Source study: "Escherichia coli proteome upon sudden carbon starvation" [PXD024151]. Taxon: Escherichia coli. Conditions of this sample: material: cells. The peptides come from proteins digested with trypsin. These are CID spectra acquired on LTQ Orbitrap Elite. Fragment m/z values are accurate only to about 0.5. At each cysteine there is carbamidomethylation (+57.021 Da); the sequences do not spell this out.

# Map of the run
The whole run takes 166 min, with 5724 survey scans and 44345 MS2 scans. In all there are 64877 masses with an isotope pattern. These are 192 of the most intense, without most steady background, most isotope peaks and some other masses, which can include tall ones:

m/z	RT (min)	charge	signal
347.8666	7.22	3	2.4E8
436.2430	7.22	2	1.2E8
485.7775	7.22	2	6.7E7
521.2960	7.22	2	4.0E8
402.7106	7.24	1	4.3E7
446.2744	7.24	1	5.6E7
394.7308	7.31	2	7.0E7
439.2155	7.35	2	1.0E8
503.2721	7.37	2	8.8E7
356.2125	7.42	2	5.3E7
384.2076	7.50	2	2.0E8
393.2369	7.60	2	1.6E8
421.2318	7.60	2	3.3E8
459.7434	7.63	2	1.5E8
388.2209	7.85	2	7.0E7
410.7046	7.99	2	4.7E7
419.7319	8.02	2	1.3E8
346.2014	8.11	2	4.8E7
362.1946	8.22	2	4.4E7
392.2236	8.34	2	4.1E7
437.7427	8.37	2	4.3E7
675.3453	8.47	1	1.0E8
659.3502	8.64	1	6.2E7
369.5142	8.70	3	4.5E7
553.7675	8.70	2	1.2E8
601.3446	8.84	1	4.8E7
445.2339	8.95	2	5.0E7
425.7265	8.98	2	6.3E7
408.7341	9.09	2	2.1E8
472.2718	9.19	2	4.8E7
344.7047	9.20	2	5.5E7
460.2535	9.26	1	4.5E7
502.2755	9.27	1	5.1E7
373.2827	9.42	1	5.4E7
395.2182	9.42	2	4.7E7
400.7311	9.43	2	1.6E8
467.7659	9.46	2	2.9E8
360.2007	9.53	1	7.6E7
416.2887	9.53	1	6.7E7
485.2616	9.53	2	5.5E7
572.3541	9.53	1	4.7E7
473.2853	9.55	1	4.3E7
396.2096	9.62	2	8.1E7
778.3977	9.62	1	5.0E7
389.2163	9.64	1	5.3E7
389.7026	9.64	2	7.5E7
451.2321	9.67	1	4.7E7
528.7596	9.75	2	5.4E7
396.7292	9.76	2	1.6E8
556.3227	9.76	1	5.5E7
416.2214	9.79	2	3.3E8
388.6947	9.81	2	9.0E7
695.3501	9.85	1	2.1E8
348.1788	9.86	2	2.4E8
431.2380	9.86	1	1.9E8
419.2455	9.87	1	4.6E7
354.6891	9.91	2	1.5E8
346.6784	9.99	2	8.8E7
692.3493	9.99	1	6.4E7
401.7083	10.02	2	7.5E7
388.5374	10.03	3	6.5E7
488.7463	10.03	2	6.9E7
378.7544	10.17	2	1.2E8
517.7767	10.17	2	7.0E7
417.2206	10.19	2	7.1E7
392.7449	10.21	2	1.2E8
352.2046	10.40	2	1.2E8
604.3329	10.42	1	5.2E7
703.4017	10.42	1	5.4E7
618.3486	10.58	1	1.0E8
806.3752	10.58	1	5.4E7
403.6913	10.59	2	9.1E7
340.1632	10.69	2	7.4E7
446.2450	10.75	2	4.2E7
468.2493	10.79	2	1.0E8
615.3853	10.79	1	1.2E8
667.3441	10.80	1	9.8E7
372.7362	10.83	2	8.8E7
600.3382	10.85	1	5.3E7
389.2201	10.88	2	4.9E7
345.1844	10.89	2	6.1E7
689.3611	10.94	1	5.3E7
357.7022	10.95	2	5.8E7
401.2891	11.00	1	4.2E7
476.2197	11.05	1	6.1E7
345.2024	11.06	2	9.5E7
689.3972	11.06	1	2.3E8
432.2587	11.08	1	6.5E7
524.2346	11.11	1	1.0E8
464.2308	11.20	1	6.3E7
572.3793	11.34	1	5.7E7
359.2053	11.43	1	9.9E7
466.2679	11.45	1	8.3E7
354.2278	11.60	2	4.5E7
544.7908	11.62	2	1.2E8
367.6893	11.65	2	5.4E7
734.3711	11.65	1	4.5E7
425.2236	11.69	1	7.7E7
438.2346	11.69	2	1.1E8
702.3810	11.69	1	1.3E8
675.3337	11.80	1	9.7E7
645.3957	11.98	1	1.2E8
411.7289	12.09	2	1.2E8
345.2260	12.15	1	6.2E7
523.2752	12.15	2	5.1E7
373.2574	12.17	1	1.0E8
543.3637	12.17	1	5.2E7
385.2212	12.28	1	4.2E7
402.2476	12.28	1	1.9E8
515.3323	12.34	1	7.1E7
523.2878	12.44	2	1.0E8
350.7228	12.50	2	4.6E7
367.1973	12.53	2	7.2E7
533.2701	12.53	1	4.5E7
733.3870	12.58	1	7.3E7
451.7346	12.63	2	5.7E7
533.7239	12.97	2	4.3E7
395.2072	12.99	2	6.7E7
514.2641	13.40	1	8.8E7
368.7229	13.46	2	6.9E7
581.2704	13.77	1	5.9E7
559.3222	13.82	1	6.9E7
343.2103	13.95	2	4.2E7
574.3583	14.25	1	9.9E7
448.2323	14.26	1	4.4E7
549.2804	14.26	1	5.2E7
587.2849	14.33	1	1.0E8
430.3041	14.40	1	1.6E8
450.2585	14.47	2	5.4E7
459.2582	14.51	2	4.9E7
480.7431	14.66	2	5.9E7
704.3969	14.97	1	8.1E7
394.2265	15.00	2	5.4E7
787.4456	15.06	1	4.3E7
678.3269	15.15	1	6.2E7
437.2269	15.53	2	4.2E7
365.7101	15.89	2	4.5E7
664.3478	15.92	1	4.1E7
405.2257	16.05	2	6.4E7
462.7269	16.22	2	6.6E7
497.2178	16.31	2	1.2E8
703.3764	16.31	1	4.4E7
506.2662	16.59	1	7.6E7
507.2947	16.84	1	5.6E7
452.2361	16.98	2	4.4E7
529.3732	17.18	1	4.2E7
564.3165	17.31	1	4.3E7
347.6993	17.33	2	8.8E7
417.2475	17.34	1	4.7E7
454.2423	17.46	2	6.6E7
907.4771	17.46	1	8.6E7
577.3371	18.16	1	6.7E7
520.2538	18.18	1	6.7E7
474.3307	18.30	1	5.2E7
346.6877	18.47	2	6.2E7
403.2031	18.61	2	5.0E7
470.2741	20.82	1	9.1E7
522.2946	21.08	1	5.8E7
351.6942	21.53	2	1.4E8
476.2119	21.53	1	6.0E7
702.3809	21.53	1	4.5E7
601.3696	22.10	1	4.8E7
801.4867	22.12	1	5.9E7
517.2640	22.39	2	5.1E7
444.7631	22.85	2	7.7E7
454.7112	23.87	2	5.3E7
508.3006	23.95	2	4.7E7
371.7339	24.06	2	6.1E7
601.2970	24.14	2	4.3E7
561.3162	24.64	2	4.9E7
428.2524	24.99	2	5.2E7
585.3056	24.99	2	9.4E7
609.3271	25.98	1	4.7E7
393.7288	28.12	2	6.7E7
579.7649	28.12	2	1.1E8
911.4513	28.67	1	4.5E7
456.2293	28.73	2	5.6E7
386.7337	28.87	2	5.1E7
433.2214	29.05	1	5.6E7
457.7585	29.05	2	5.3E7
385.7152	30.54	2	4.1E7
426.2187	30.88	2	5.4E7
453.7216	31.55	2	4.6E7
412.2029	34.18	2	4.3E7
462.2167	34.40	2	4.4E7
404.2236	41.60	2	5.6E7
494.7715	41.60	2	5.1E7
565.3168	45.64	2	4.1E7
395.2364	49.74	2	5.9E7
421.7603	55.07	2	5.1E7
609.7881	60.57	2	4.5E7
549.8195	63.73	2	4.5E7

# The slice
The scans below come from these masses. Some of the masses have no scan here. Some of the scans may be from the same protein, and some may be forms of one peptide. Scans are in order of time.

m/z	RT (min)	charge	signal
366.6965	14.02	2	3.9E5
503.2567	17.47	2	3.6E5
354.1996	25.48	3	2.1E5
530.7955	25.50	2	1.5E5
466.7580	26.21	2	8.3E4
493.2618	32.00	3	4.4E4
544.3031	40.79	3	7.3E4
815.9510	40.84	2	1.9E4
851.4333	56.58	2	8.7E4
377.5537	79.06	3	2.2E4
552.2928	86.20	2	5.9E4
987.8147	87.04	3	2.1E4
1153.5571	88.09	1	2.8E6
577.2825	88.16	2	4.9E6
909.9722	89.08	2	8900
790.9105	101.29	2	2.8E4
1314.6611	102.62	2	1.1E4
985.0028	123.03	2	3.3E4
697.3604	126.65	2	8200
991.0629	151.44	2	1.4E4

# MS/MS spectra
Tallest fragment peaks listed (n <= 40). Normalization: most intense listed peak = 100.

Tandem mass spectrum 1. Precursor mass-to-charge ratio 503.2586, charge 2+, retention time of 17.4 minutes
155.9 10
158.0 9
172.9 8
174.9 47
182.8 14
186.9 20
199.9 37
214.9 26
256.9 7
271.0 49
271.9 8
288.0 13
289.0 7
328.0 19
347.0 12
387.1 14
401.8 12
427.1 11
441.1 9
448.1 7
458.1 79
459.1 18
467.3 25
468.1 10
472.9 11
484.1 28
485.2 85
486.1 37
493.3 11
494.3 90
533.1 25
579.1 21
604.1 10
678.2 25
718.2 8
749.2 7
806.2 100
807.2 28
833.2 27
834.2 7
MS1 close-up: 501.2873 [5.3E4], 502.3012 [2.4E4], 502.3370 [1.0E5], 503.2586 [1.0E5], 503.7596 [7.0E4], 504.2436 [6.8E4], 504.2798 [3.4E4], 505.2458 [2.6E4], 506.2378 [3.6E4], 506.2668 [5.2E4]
Peptide: AQGAVMATEK
Est. probability: 99%
Other possibilities: none in contention
From: ATP-dependent RNA helicase HrpA (hrpA, P43329)
Marked peaks: {"448.1": "y4", "579.1": "y5", "678.2": "y6", "749.2": "y7", "806.2": "y8", "199.9": "b2", "256.9": "b3", "328.0": "b4", "427.1": "b5", "182.8": "b2-NH3", "494.3": "parent-H2O++", "807.2": "y8 iso1"}

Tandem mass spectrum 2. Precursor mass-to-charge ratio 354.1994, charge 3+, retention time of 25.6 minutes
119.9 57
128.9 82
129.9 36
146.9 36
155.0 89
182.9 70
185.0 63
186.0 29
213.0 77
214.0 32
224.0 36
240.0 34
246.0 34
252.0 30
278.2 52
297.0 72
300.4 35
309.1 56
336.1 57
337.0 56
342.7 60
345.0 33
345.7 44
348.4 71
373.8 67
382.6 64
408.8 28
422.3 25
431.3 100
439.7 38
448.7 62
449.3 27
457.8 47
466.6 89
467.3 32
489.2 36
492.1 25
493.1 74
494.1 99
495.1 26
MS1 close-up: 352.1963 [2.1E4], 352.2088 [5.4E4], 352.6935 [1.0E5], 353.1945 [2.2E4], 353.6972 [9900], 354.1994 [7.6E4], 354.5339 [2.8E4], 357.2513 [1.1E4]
Peptide: (-17.03)-QANFKDKVK
Est. probability: 99%
Other possibilities: none in contention
From: Acid stress chaperone HdeA (hdeA, P0AET0)
Marked peaks: {"146.9": "y1", "246.0": "y2", "489.2": "y4", "309.1": "y5++", "382.6": "y6++", "439.7": "y7++", "182.9": "b2", "297.0": "b3", "457.8": "b8++", "155.0": "a2", "119.9": "imm F"}

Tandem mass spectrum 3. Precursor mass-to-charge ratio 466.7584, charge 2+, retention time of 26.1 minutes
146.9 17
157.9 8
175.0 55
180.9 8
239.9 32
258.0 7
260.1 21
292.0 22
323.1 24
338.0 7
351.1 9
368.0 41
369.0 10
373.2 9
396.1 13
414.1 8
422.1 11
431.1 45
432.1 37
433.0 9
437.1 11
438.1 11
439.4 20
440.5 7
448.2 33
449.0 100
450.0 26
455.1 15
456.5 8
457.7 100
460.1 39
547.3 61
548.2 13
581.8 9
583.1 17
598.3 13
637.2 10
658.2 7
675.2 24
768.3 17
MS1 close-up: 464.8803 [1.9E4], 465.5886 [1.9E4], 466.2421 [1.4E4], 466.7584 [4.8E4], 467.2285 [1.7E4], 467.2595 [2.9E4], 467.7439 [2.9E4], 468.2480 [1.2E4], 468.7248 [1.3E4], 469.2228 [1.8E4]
Peptide: EQQSSILK
Est. probability: 99%
Other possibilities: none in contention
From: Molybdenum import ATP-binding protein ModC (modC, Q8X4V7)
Marked peaks: {"146.9": "y1", "260.1": "y2", "373.2": "y3", "460.1": "y4", "547.3": "y5", "675.2": "y6", "338.0": "y6++", "258.0": "b2", "658.2": "y6-NH3", "239.9": "b2-H2O", "368.0": "b3-H2O", "455.1": "b4-H2O", "768.3": "b7-H2O", "457.7": "parent-H2O++", "548.2": "y5 iso1"}

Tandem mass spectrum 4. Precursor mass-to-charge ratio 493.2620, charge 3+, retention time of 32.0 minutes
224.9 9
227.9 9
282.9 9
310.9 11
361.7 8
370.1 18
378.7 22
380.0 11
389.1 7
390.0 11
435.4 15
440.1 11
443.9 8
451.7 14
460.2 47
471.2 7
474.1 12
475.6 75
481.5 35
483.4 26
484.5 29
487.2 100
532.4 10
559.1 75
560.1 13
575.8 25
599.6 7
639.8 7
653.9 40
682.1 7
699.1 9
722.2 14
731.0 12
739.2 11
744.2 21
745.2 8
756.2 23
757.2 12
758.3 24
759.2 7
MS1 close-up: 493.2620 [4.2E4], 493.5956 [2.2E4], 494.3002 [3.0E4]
Peptide: QAQSLAGKGYETPK
Est. probability: 90%
Other possibilities: none in contention
From: Glucans biosynthesis protein G (mdoG, P33136)
Marked peaks: {"440.1": "y8++", "475.6": "y9++", "532.4": "y10++", "575.8": "y11++", "639.8": "y12++", "487.2": "parent-H2O+++"}

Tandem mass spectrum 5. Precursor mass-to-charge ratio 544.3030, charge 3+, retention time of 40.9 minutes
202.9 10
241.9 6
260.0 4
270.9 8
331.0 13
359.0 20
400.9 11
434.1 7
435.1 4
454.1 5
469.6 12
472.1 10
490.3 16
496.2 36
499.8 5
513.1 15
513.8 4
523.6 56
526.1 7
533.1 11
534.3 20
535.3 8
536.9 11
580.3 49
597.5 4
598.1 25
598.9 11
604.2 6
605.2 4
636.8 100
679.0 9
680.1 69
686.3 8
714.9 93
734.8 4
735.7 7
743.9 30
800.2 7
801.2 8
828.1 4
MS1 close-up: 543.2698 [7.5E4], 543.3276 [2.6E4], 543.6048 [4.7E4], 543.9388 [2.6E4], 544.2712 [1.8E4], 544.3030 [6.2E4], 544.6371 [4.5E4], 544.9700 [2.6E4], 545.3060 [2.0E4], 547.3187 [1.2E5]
Peptide: TTGVISSNTVTRPAAR
Est. probability: 90%
Other possibilities: none in contention
From: N-acetylmuramoyl-L-alanine amidase AmiB (amiB, P26365)
Marked peaks: {"536.9": "y10++", "580.3": "y11++", "636.8": "y12++", "686.3": "y13++", "714.9": "y14++", "202.9": "b2", "260.0": "b3", "359.0": "b4", "472.1": "b5", "241.9": "b3-H2O", "454.1": "b5-H2O", "331.0": "a4"}

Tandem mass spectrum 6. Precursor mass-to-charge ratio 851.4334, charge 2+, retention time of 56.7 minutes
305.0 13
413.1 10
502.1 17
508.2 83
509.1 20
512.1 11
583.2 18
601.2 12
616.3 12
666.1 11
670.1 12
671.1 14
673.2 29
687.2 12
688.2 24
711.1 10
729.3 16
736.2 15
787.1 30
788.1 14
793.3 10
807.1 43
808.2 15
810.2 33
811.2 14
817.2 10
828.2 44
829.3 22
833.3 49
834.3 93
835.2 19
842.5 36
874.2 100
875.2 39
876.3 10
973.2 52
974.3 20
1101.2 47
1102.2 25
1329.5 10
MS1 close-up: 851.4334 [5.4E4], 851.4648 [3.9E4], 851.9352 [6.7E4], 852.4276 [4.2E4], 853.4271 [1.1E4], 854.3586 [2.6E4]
Peptide: ATLSDIQVSNGNQQAR
Est. probability: 99%
Other possibilities: none in contention
From: N-acetylmuramoyl-L-alanine amidase AmiB (amiB, P26365)
Marked peaks: {"502.1": "y4", "616.3": "y5", "673.2": "y6", "787.1": "y7", "874.2": "y8", "973.2": "y9", "1101.2": "y10", "1329.5": "y12", "601.2": "b6", "729.3": "b7", "828.2": "b8", "583.2": "b6-H2O", "711.1": "b7-H2O", "810.2": "b8-H2O", "842.5": "parent-H2O++", "788.1": "y7 iso1", "829.3": "b8 iso1", "875.2": "y8 iso1", "974.3": "y9 iso1", "1102.2": "y10 iso1"}

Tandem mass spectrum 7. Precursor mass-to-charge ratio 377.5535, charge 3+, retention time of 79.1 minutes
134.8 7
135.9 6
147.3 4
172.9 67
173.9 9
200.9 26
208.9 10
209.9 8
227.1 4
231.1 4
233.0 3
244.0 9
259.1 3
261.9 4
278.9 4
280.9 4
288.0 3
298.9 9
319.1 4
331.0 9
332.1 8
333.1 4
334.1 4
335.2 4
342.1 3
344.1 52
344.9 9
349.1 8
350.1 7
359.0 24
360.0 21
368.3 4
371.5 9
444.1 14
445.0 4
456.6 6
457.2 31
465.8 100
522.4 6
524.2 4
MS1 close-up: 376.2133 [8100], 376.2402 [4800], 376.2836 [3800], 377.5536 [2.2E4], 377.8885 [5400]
Peptide: SLQDLKDALK
Est. probability: 99%
Other possibilities: none in contention
From: ATP-dependent RNA helicase HrpA (hrpA, P43329)
Marked peaks: {"331.0": "y3", "344.1": "y6++", "465.8": "y8++", "522.4": "y9++", "200.9": "b2", "444.1": "b4", "172.9": "a2", "371.5": "parent-H2O+++", "445.0": "b4 iso1"}

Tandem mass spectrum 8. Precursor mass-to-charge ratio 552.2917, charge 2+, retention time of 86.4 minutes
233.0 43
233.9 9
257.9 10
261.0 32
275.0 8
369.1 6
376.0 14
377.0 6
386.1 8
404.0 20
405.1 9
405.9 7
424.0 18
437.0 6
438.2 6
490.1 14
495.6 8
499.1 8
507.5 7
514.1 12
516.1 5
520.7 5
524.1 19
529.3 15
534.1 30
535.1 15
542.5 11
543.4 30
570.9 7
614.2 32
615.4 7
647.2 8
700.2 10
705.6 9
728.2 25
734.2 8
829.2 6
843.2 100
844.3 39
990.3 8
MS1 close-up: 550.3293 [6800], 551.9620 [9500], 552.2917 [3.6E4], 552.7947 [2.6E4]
Peptide: LFDNPLEQK
Est. probability: 99%
Other possibilities: none in contention
From: ATP-dependent RNA helicase HrpA (hrpA, P43329)
Marked peaks: {"275.0": "y2", "404.0": "y3", "614.2": "y5", "728.2": "y6", "843.2": "y7", "990.3": "y8", "495.6": "y8++", "261.0": "b2", "376.0": "b3", "490.1": "b4", "700.2": "b6", "829.2": "b7", "386.1": "y3-H2O", "499.1": "y4-H2O", "233.0": "a2", "543.4": "parent-H2O++", "615.4": "y5 iso1", "844.3": "y7 iso1"}

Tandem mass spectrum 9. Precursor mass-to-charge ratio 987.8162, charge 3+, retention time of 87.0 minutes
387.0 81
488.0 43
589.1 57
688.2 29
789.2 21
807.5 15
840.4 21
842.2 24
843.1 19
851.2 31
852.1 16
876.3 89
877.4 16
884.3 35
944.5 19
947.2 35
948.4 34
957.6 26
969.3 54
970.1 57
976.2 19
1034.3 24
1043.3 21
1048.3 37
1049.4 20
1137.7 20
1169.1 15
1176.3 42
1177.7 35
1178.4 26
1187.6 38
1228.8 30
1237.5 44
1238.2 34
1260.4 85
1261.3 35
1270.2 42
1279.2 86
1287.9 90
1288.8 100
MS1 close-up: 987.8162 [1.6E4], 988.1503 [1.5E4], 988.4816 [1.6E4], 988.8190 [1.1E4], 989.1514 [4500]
Peptide: NYFLAHPMQSAPQGATAQTASTVTTPDR
Est. probability: 90%
Other possibilities: none in contention
From: N-acetylmuramoyl-L-alanine amidase AmiB (amiB, P26365)
Marked peaks: {"387.0": "y3", "488.0": "y4", "589.1": "y5", "688.2": "y6", "789.2": "y7", "876.3": "y8", "947.2": "y9", "1048.3": "y10", "1176.3": "y11", "851.2": "y17++", "1260.4": "b11", "807.5": "b15++", "957.6": "b18++", "1043.3": "b20++", "1137.7": "b22++", "1237.5": "b24++", "1287.9": "b25++", "842.2": "y17-H2O++", "1034.3": "b20-H2O++", "1178.4": "b23-NH3++ or b23-H2O++", "877.4": "y8 iso1", "1049.4": "y10 iso1", "1261.3": "b11 iso1"}

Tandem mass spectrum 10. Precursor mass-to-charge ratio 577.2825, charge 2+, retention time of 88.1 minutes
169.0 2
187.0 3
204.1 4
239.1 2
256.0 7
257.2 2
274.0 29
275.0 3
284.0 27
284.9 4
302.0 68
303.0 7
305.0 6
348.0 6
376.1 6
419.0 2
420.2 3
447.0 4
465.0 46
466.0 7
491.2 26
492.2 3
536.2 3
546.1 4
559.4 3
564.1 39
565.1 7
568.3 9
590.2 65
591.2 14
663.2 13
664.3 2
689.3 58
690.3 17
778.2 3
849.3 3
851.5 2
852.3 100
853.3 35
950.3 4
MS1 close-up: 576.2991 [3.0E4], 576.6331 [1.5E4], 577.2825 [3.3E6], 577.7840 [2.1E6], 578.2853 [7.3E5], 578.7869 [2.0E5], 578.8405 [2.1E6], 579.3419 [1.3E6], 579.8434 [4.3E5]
Peptide: DWYVVDATGK
Est. probability: 99%
Other possibilities: none in contention
From: Large ribosomal subunit protein uL13 (rplM, P0AA12)
Marked peaks: {"204.1": "y2", "305.0": "y3", "376.1": "y4", "491.2": "y5", "590.2": "y6", "689.3": "y7", "852.3": "y8", "302.0": "b2", "465.0": "b3", "564.1": "b4", "663.2": "b5", "778.2": "b6", "849.3": "b7", "950.3": "b8", "187.0": "y2-NH3", "284.0": "b2-H2O", "447.0": "b3-H2O", "546.1": "b4-H2O", "274.0": "a2", "536.2": "a4", "568.3": "parent-H2O++", "466.0": "b3 iso1", "492.2": "y5 iso1", "565.1": "b4 iso1", "591.2": "y6 iso1", "664.3": "b5 iso1", "690.3": "y7 iso1", "853.3": "y8 iso1"}

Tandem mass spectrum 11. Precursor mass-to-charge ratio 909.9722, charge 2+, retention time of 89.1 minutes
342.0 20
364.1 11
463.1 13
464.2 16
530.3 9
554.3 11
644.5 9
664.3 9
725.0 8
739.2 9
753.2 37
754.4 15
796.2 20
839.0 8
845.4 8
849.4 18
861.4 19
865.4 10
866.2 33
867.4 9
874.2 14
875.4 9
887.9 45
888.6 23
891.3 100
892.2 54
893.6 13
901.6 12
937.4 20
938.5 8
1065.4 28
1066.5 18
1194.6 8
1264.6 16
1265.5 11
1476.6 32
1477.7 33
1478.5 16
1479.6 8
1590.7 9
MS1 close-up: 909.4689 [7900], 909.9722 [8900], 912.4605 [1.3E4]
Peptide: VKNPDAQQAIFQEMAK via the M+1 peak
Est. probability: 55%
Other possibilities: VKNPDAQ(+0.98)QAIFQEMAK (30%)
A deamidated peptide is hard to tell from a heavier isotope of the unmodified one.
From: ATP-dependent RNA helicase HrpA (hrpA, P43329)
Marked peaks, taking the likeliest candidate: {"866.2": "y7", "937.4": "y8", "1264.6": "y11", "1476.6": "y13", "739.2": "y13++", "1590.7": "y14", "796.2": "y14++", "342.0": "b3", "554.3": "b5", "849.4": "y7-NH3", "753.2": "y6 or b7", "1065.4": "y9 or b10", "867.4": "y7 iso1", "938.5": "y8 iso1", "1265.5": "y11 iso1", "1477.7": "y13 iso1"}

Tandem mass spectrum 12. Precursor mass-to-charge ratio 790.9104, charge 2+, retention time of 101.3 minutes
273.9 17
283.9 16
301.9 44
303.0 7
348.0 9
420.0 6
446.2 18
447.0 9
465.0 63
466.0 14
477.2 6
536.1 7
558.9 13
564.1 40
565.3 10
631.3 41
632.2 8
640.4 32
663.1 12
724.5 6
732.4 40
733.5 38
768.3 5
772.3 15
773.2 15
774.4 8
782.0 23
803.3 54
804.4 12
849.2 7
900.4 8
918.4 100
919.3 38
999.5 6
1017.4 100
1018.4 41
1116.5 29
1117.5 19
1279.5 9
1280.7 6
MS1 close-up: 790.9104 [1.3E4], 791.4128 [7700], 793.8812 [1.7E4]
Relative to scan 10, this peptide measures about 427.26 Da heavier. Recurring here: scan 10's b2, b3, b4, b5 and b7. Shifted by that mass: that scan's y2 to 631.3 (y6 here), y3 to 732.4 (y7 here), y4 to 803.3 (y8 here), y5 to 918.4 (y9 here), y6 to 1017.4 (y10 here).
Peptide: DWYVVDATGKTLGR
Est. probability: 99%
Other possibilities: none in contention
From: Large ribosomal subunit protein uL13 (rplM, P0AA12)
Marked peaks: {"446.2": "y4", "631.3": "y6", "732.4": "y7", "803.3": "y8", "918.4": "y9", "1017.4": "y10", "1116.5": "y11", "558.9": "y11++", "1279.5": "y12", "640.4": "y12++", "301.9": "b2", "465.0": "b3", "564.1": "b4", "663.1": "b5", "849.2": "b7", "900.4": "y9-H2O", "999.5": "y10-H2O", "724.5": "y13-H2O++", "283.9": "b2-H2O", "273.9": "a2", "536.1": "a4", "782.0": "parent-H2O++", "466.0": "b3 iso1", "565.3": "b4 iso1", "632.2": "y6 iso1", "804.4": "y8 iso1", "919.3": "y9 iso1", "1018.4": "y10 iso1", "1117.5": "y11 iso1", "1280.7": "y12 iso1"}

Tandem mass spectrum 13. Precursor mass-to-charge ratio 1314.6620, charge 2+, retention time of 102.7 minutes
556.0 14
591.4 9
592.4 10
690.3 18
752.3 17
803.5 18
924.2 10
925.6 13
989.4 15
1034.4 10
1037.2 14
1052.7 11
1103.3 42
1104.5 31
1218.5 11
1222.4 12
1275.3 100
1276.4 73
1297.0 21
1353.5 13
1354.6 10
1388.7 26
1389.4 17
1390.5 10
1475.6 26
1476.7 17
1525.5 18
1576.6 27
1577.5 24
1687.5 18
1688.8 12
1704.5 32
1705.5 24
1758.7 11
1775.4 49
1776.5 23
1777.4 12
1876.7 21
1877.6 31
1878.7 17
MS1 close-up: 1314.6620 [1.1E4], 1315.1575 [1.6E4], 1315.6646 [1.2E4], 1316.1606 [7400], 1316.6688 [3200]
Peptide: LPEDTPVTAQTSIGDNGEIVESTVR
Est. probability: 99%
Other possibilities: none in contention
From: Glucans biosynthesis protein G (mdoG, P33136)
Marked peaks: {"591.4": "y5", "690.3": "y6", "803.5": "y7", "989.4": "y9", "1103.3": "y10", "1218.5": "y11", "1275.3": "y12", "1388.7": "y13", "1475.6": "y14", "1576.6": "y15", "1704.5": "y16", "1775.4": "y17", "1876.7": "y18", "1037.2": "y20++", "556.0": "b5", "752.3": "b7", "924.2": "b9", "1353.5": "b13", "1525.5": "b15", "1758.7": "y17-NH3", "1034.4": "b10-H2O", "1222.4": "b12-H2O", "1276.4": "y12 iso1", "1354.6": "b13 iso1", "1476.7": "y14 iso1", "1577.5": "y15 iso1", "1705.5": "y16 iso1", "1776.5": "y17 iso1"}

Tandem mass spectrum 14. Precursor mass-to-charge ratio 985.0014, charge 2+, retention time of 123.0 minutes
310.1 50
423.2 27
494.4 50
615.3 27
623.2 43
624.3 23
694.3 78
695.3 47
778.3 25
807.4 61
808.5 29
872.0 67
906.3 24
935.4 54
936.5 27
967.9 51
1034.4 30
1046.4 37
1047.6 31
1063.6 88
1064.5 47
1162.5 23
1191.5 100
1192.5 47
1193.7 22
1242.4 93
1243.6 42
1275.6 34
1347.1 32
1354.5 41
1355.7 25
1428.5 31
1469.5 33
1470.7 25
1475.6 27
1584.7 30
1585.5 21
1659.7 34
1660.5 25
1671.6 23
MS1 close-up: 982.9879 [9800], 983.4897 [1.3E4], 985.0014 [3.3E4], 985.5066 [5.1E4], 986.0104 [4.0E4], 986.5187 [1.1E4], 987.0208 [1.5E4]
Peptide: LLASDDYQQQLAEAIYK
Est. probability: 99%
Other possibilities: none in contention
From: N-acetylmuramoyl-L-alanine amidase AmiB (amiB, P26365)
Marked peaks: {"310.1": "y2", "423.2": "y3", "494.4": "y4", "623.2": "y5", "694.3": "y6", "807.4": "y7", "935.4": "y8", "1063.6": "y9", "1191.5": "y10", "1354.5": "y11", "1469.5": "y12", "1584.7": "y13", "1671.6": "y14", "872.0": "y15++", "615.3": "b6", "778.3": "b7", "906.3": "b8", "1034.4": "b9", "1162.5": "b10", "1275.6": "b11", "1475.6": "b13", "1659.7": "b15", "624.3": "y5 iso1", "808.5": "y7 iso1", "936.5": "y8 iso1", "1064.5": "y9 iso1", "1192.5": "y10 iso1", "1470.7": "y12 iso1", "1660.5": "b15 iso1"}

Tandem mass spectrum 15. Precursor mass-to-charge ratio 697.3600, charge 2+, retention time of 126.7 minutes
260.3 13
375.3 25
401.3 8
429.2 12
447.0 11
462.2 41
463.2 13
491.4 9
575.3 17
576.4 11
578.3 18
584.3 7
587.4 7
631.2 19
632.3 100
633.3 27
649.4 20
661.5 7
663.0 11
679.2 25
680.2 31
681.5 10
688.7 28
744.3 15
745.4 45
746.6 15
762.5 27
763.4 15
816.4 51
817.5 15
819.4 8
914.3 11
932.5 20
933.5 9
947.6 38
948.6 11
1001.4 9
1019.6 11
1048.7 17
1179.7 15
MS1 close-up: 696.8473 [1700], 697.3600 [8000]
Peptide: VDMTMALGLSDIK
Est. probability: 99%
Other possibilities: none in contention
From: ATP-dependent RNA helicase HrpA (hrpA, P43329)
Marked peaks: {"260.3": "y2", "375.3": "y3", "462.2": "y4", "575.3": "y5", "632.3": "y6", "745.4": "y7", "816.4": "y8", "947.6": "y9", "1048.7": "y10", "1179.7": "y11", "578.3": "b5", "649.4": "b6", "762.5": "b7", "819.4": "b8", "932.5": "b9", "1019.6": "b10", "429.2": "b4-H2O", "1001.4": "b10-H2O", "688.7": "parent-H2O++", "463.2": "y4 iso1", "633.3": "y6 iso1", "746.6": "y7 iso1", "763.4": "b7 iso1", "817.5": "y8 iso1", "933.5": "b9 iso1", "948.6": "y9 iso1"}

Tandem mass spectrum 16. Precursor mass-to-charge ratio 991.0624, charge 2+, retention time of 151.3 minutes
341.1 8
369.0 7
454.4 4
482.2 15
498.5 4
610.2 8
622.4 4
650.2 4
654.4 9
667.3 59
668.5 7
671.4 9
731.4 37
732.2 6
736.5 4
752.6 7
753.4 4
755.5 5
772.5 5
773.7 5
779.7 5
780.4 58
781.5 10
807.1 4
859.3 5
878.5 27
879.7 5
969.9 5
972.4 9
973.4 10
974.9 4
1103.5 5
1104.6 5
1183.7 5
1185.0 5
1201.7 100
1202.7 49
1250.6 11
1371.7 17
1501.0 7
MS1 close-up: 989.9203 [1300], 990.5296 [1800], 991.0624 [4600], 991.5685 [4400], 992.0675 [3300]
Peptide: (-17.03)-QTGVIQGLPLLFSGNNLVK
Est. probability: 90%
Other possibilities: none in contention
From: N-acetylmuramoyl-L-alanine amidase AmiB (amiB, P26365)
Marked peaks: {"731.4": "y7", "878.5": "y8", "1104.6": "y10", "1201.7": "y11", "1371.7": "y13", "807.1": "y15++", "369.0": "b4", "482.2": "b5", "610.2": "b6", "667.3": "b7", "780.4": "b8", "1103.5": "b11", "1250.6": "b12", "1183.7": "y11-H2O", "650.2": "b7-NH3", "859.3": "b9-H2O", "972.4": "b10-H2O", "973.4": "b10-NH3", "341.1": "a4", "732.2": "y7 iso1", "781.5": "b8 iso1", "879.7": "y8 iso1", "1202.7": "y11 iso1"}

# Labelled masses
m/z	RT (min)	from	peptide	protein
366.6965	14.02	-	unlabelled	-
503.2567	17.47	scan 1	AQGAVMATEK	hrpA
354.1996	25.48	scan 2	(-17.03)-QANFKDKVK	hdeA
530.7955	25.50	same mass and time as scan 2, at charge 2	(-17.03)-QANFKDKVK	hdeA
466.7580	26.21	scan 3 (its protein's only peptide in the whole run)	EQQSSILK	modC (rests on one peptide)
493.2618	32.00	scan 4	QAQSLAGKGYETPK	mdoG
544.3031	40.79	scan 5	TTGVISSNTVTRPAAR	amiB
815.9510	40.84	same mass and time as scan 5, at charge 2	TTGVISSNTVTRPAAR	amiB
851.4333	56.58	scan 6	ATLSDIQVSNGNQQAR	amiB
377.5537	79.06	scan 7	SLQDLKDALK	hrpA
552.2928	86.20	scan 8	LFDNPLEQK	hrpA
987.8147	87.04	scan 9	NYFLAHPMQSAPQGATAQTASTVTTPDR	amiB
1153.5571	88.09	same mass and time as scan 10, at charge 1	DWYVVDATGK	rplM
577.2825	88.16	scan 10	DWYVVDATGK	rplM
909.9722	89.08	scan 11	VKNPDAQQAIFQEMAK via the M+1 peak (uncertain)	hrpA
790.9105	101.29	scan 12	DWYVVDATGKTLGR	rplM
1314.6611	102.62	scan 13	LPEDTPVTAQTSIGDNGEIVESTVR	mdoG
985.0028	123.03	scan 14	LLASDDYQQQLAEAIYK	amiB
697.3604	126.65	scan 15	VDMTMALGLSDIK	hrpA
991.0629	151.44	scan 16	(-17.03)-QTGVIQGLPLLFSGNNLVK	amiB

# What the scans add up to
- Scans 1, 7, 8, 11 and 15: 5 peptides of ATP-dependent RNA helicase HrpA (hrpA, P43329). These scans cover residues 37-52, 712-721, 988-997, 1055-1063 and 1174-1186 of its 1300 residues.
- Scans 4 and 13: 2 peptides of Glucans biosynthesis protein G (mdoG, P33136). These scans cover residues 31-44 and 439-463 of its 511 residues.
- Scans 5, 6, 9, 14 and 16: 5 peptides of N-acetylmuramoyl-L-alanine amidase AmiB (amiB, P26365). These scans cover residues 23-38, 65-83, 168-183, 394-410 and 414-441 of its 445 residues.
- Scans 10 and 12: 2 peptides of Large ribosomal subunit protein uL13 (rplM, P0AA12). These scans cover residues 14-27 of its 142 residues.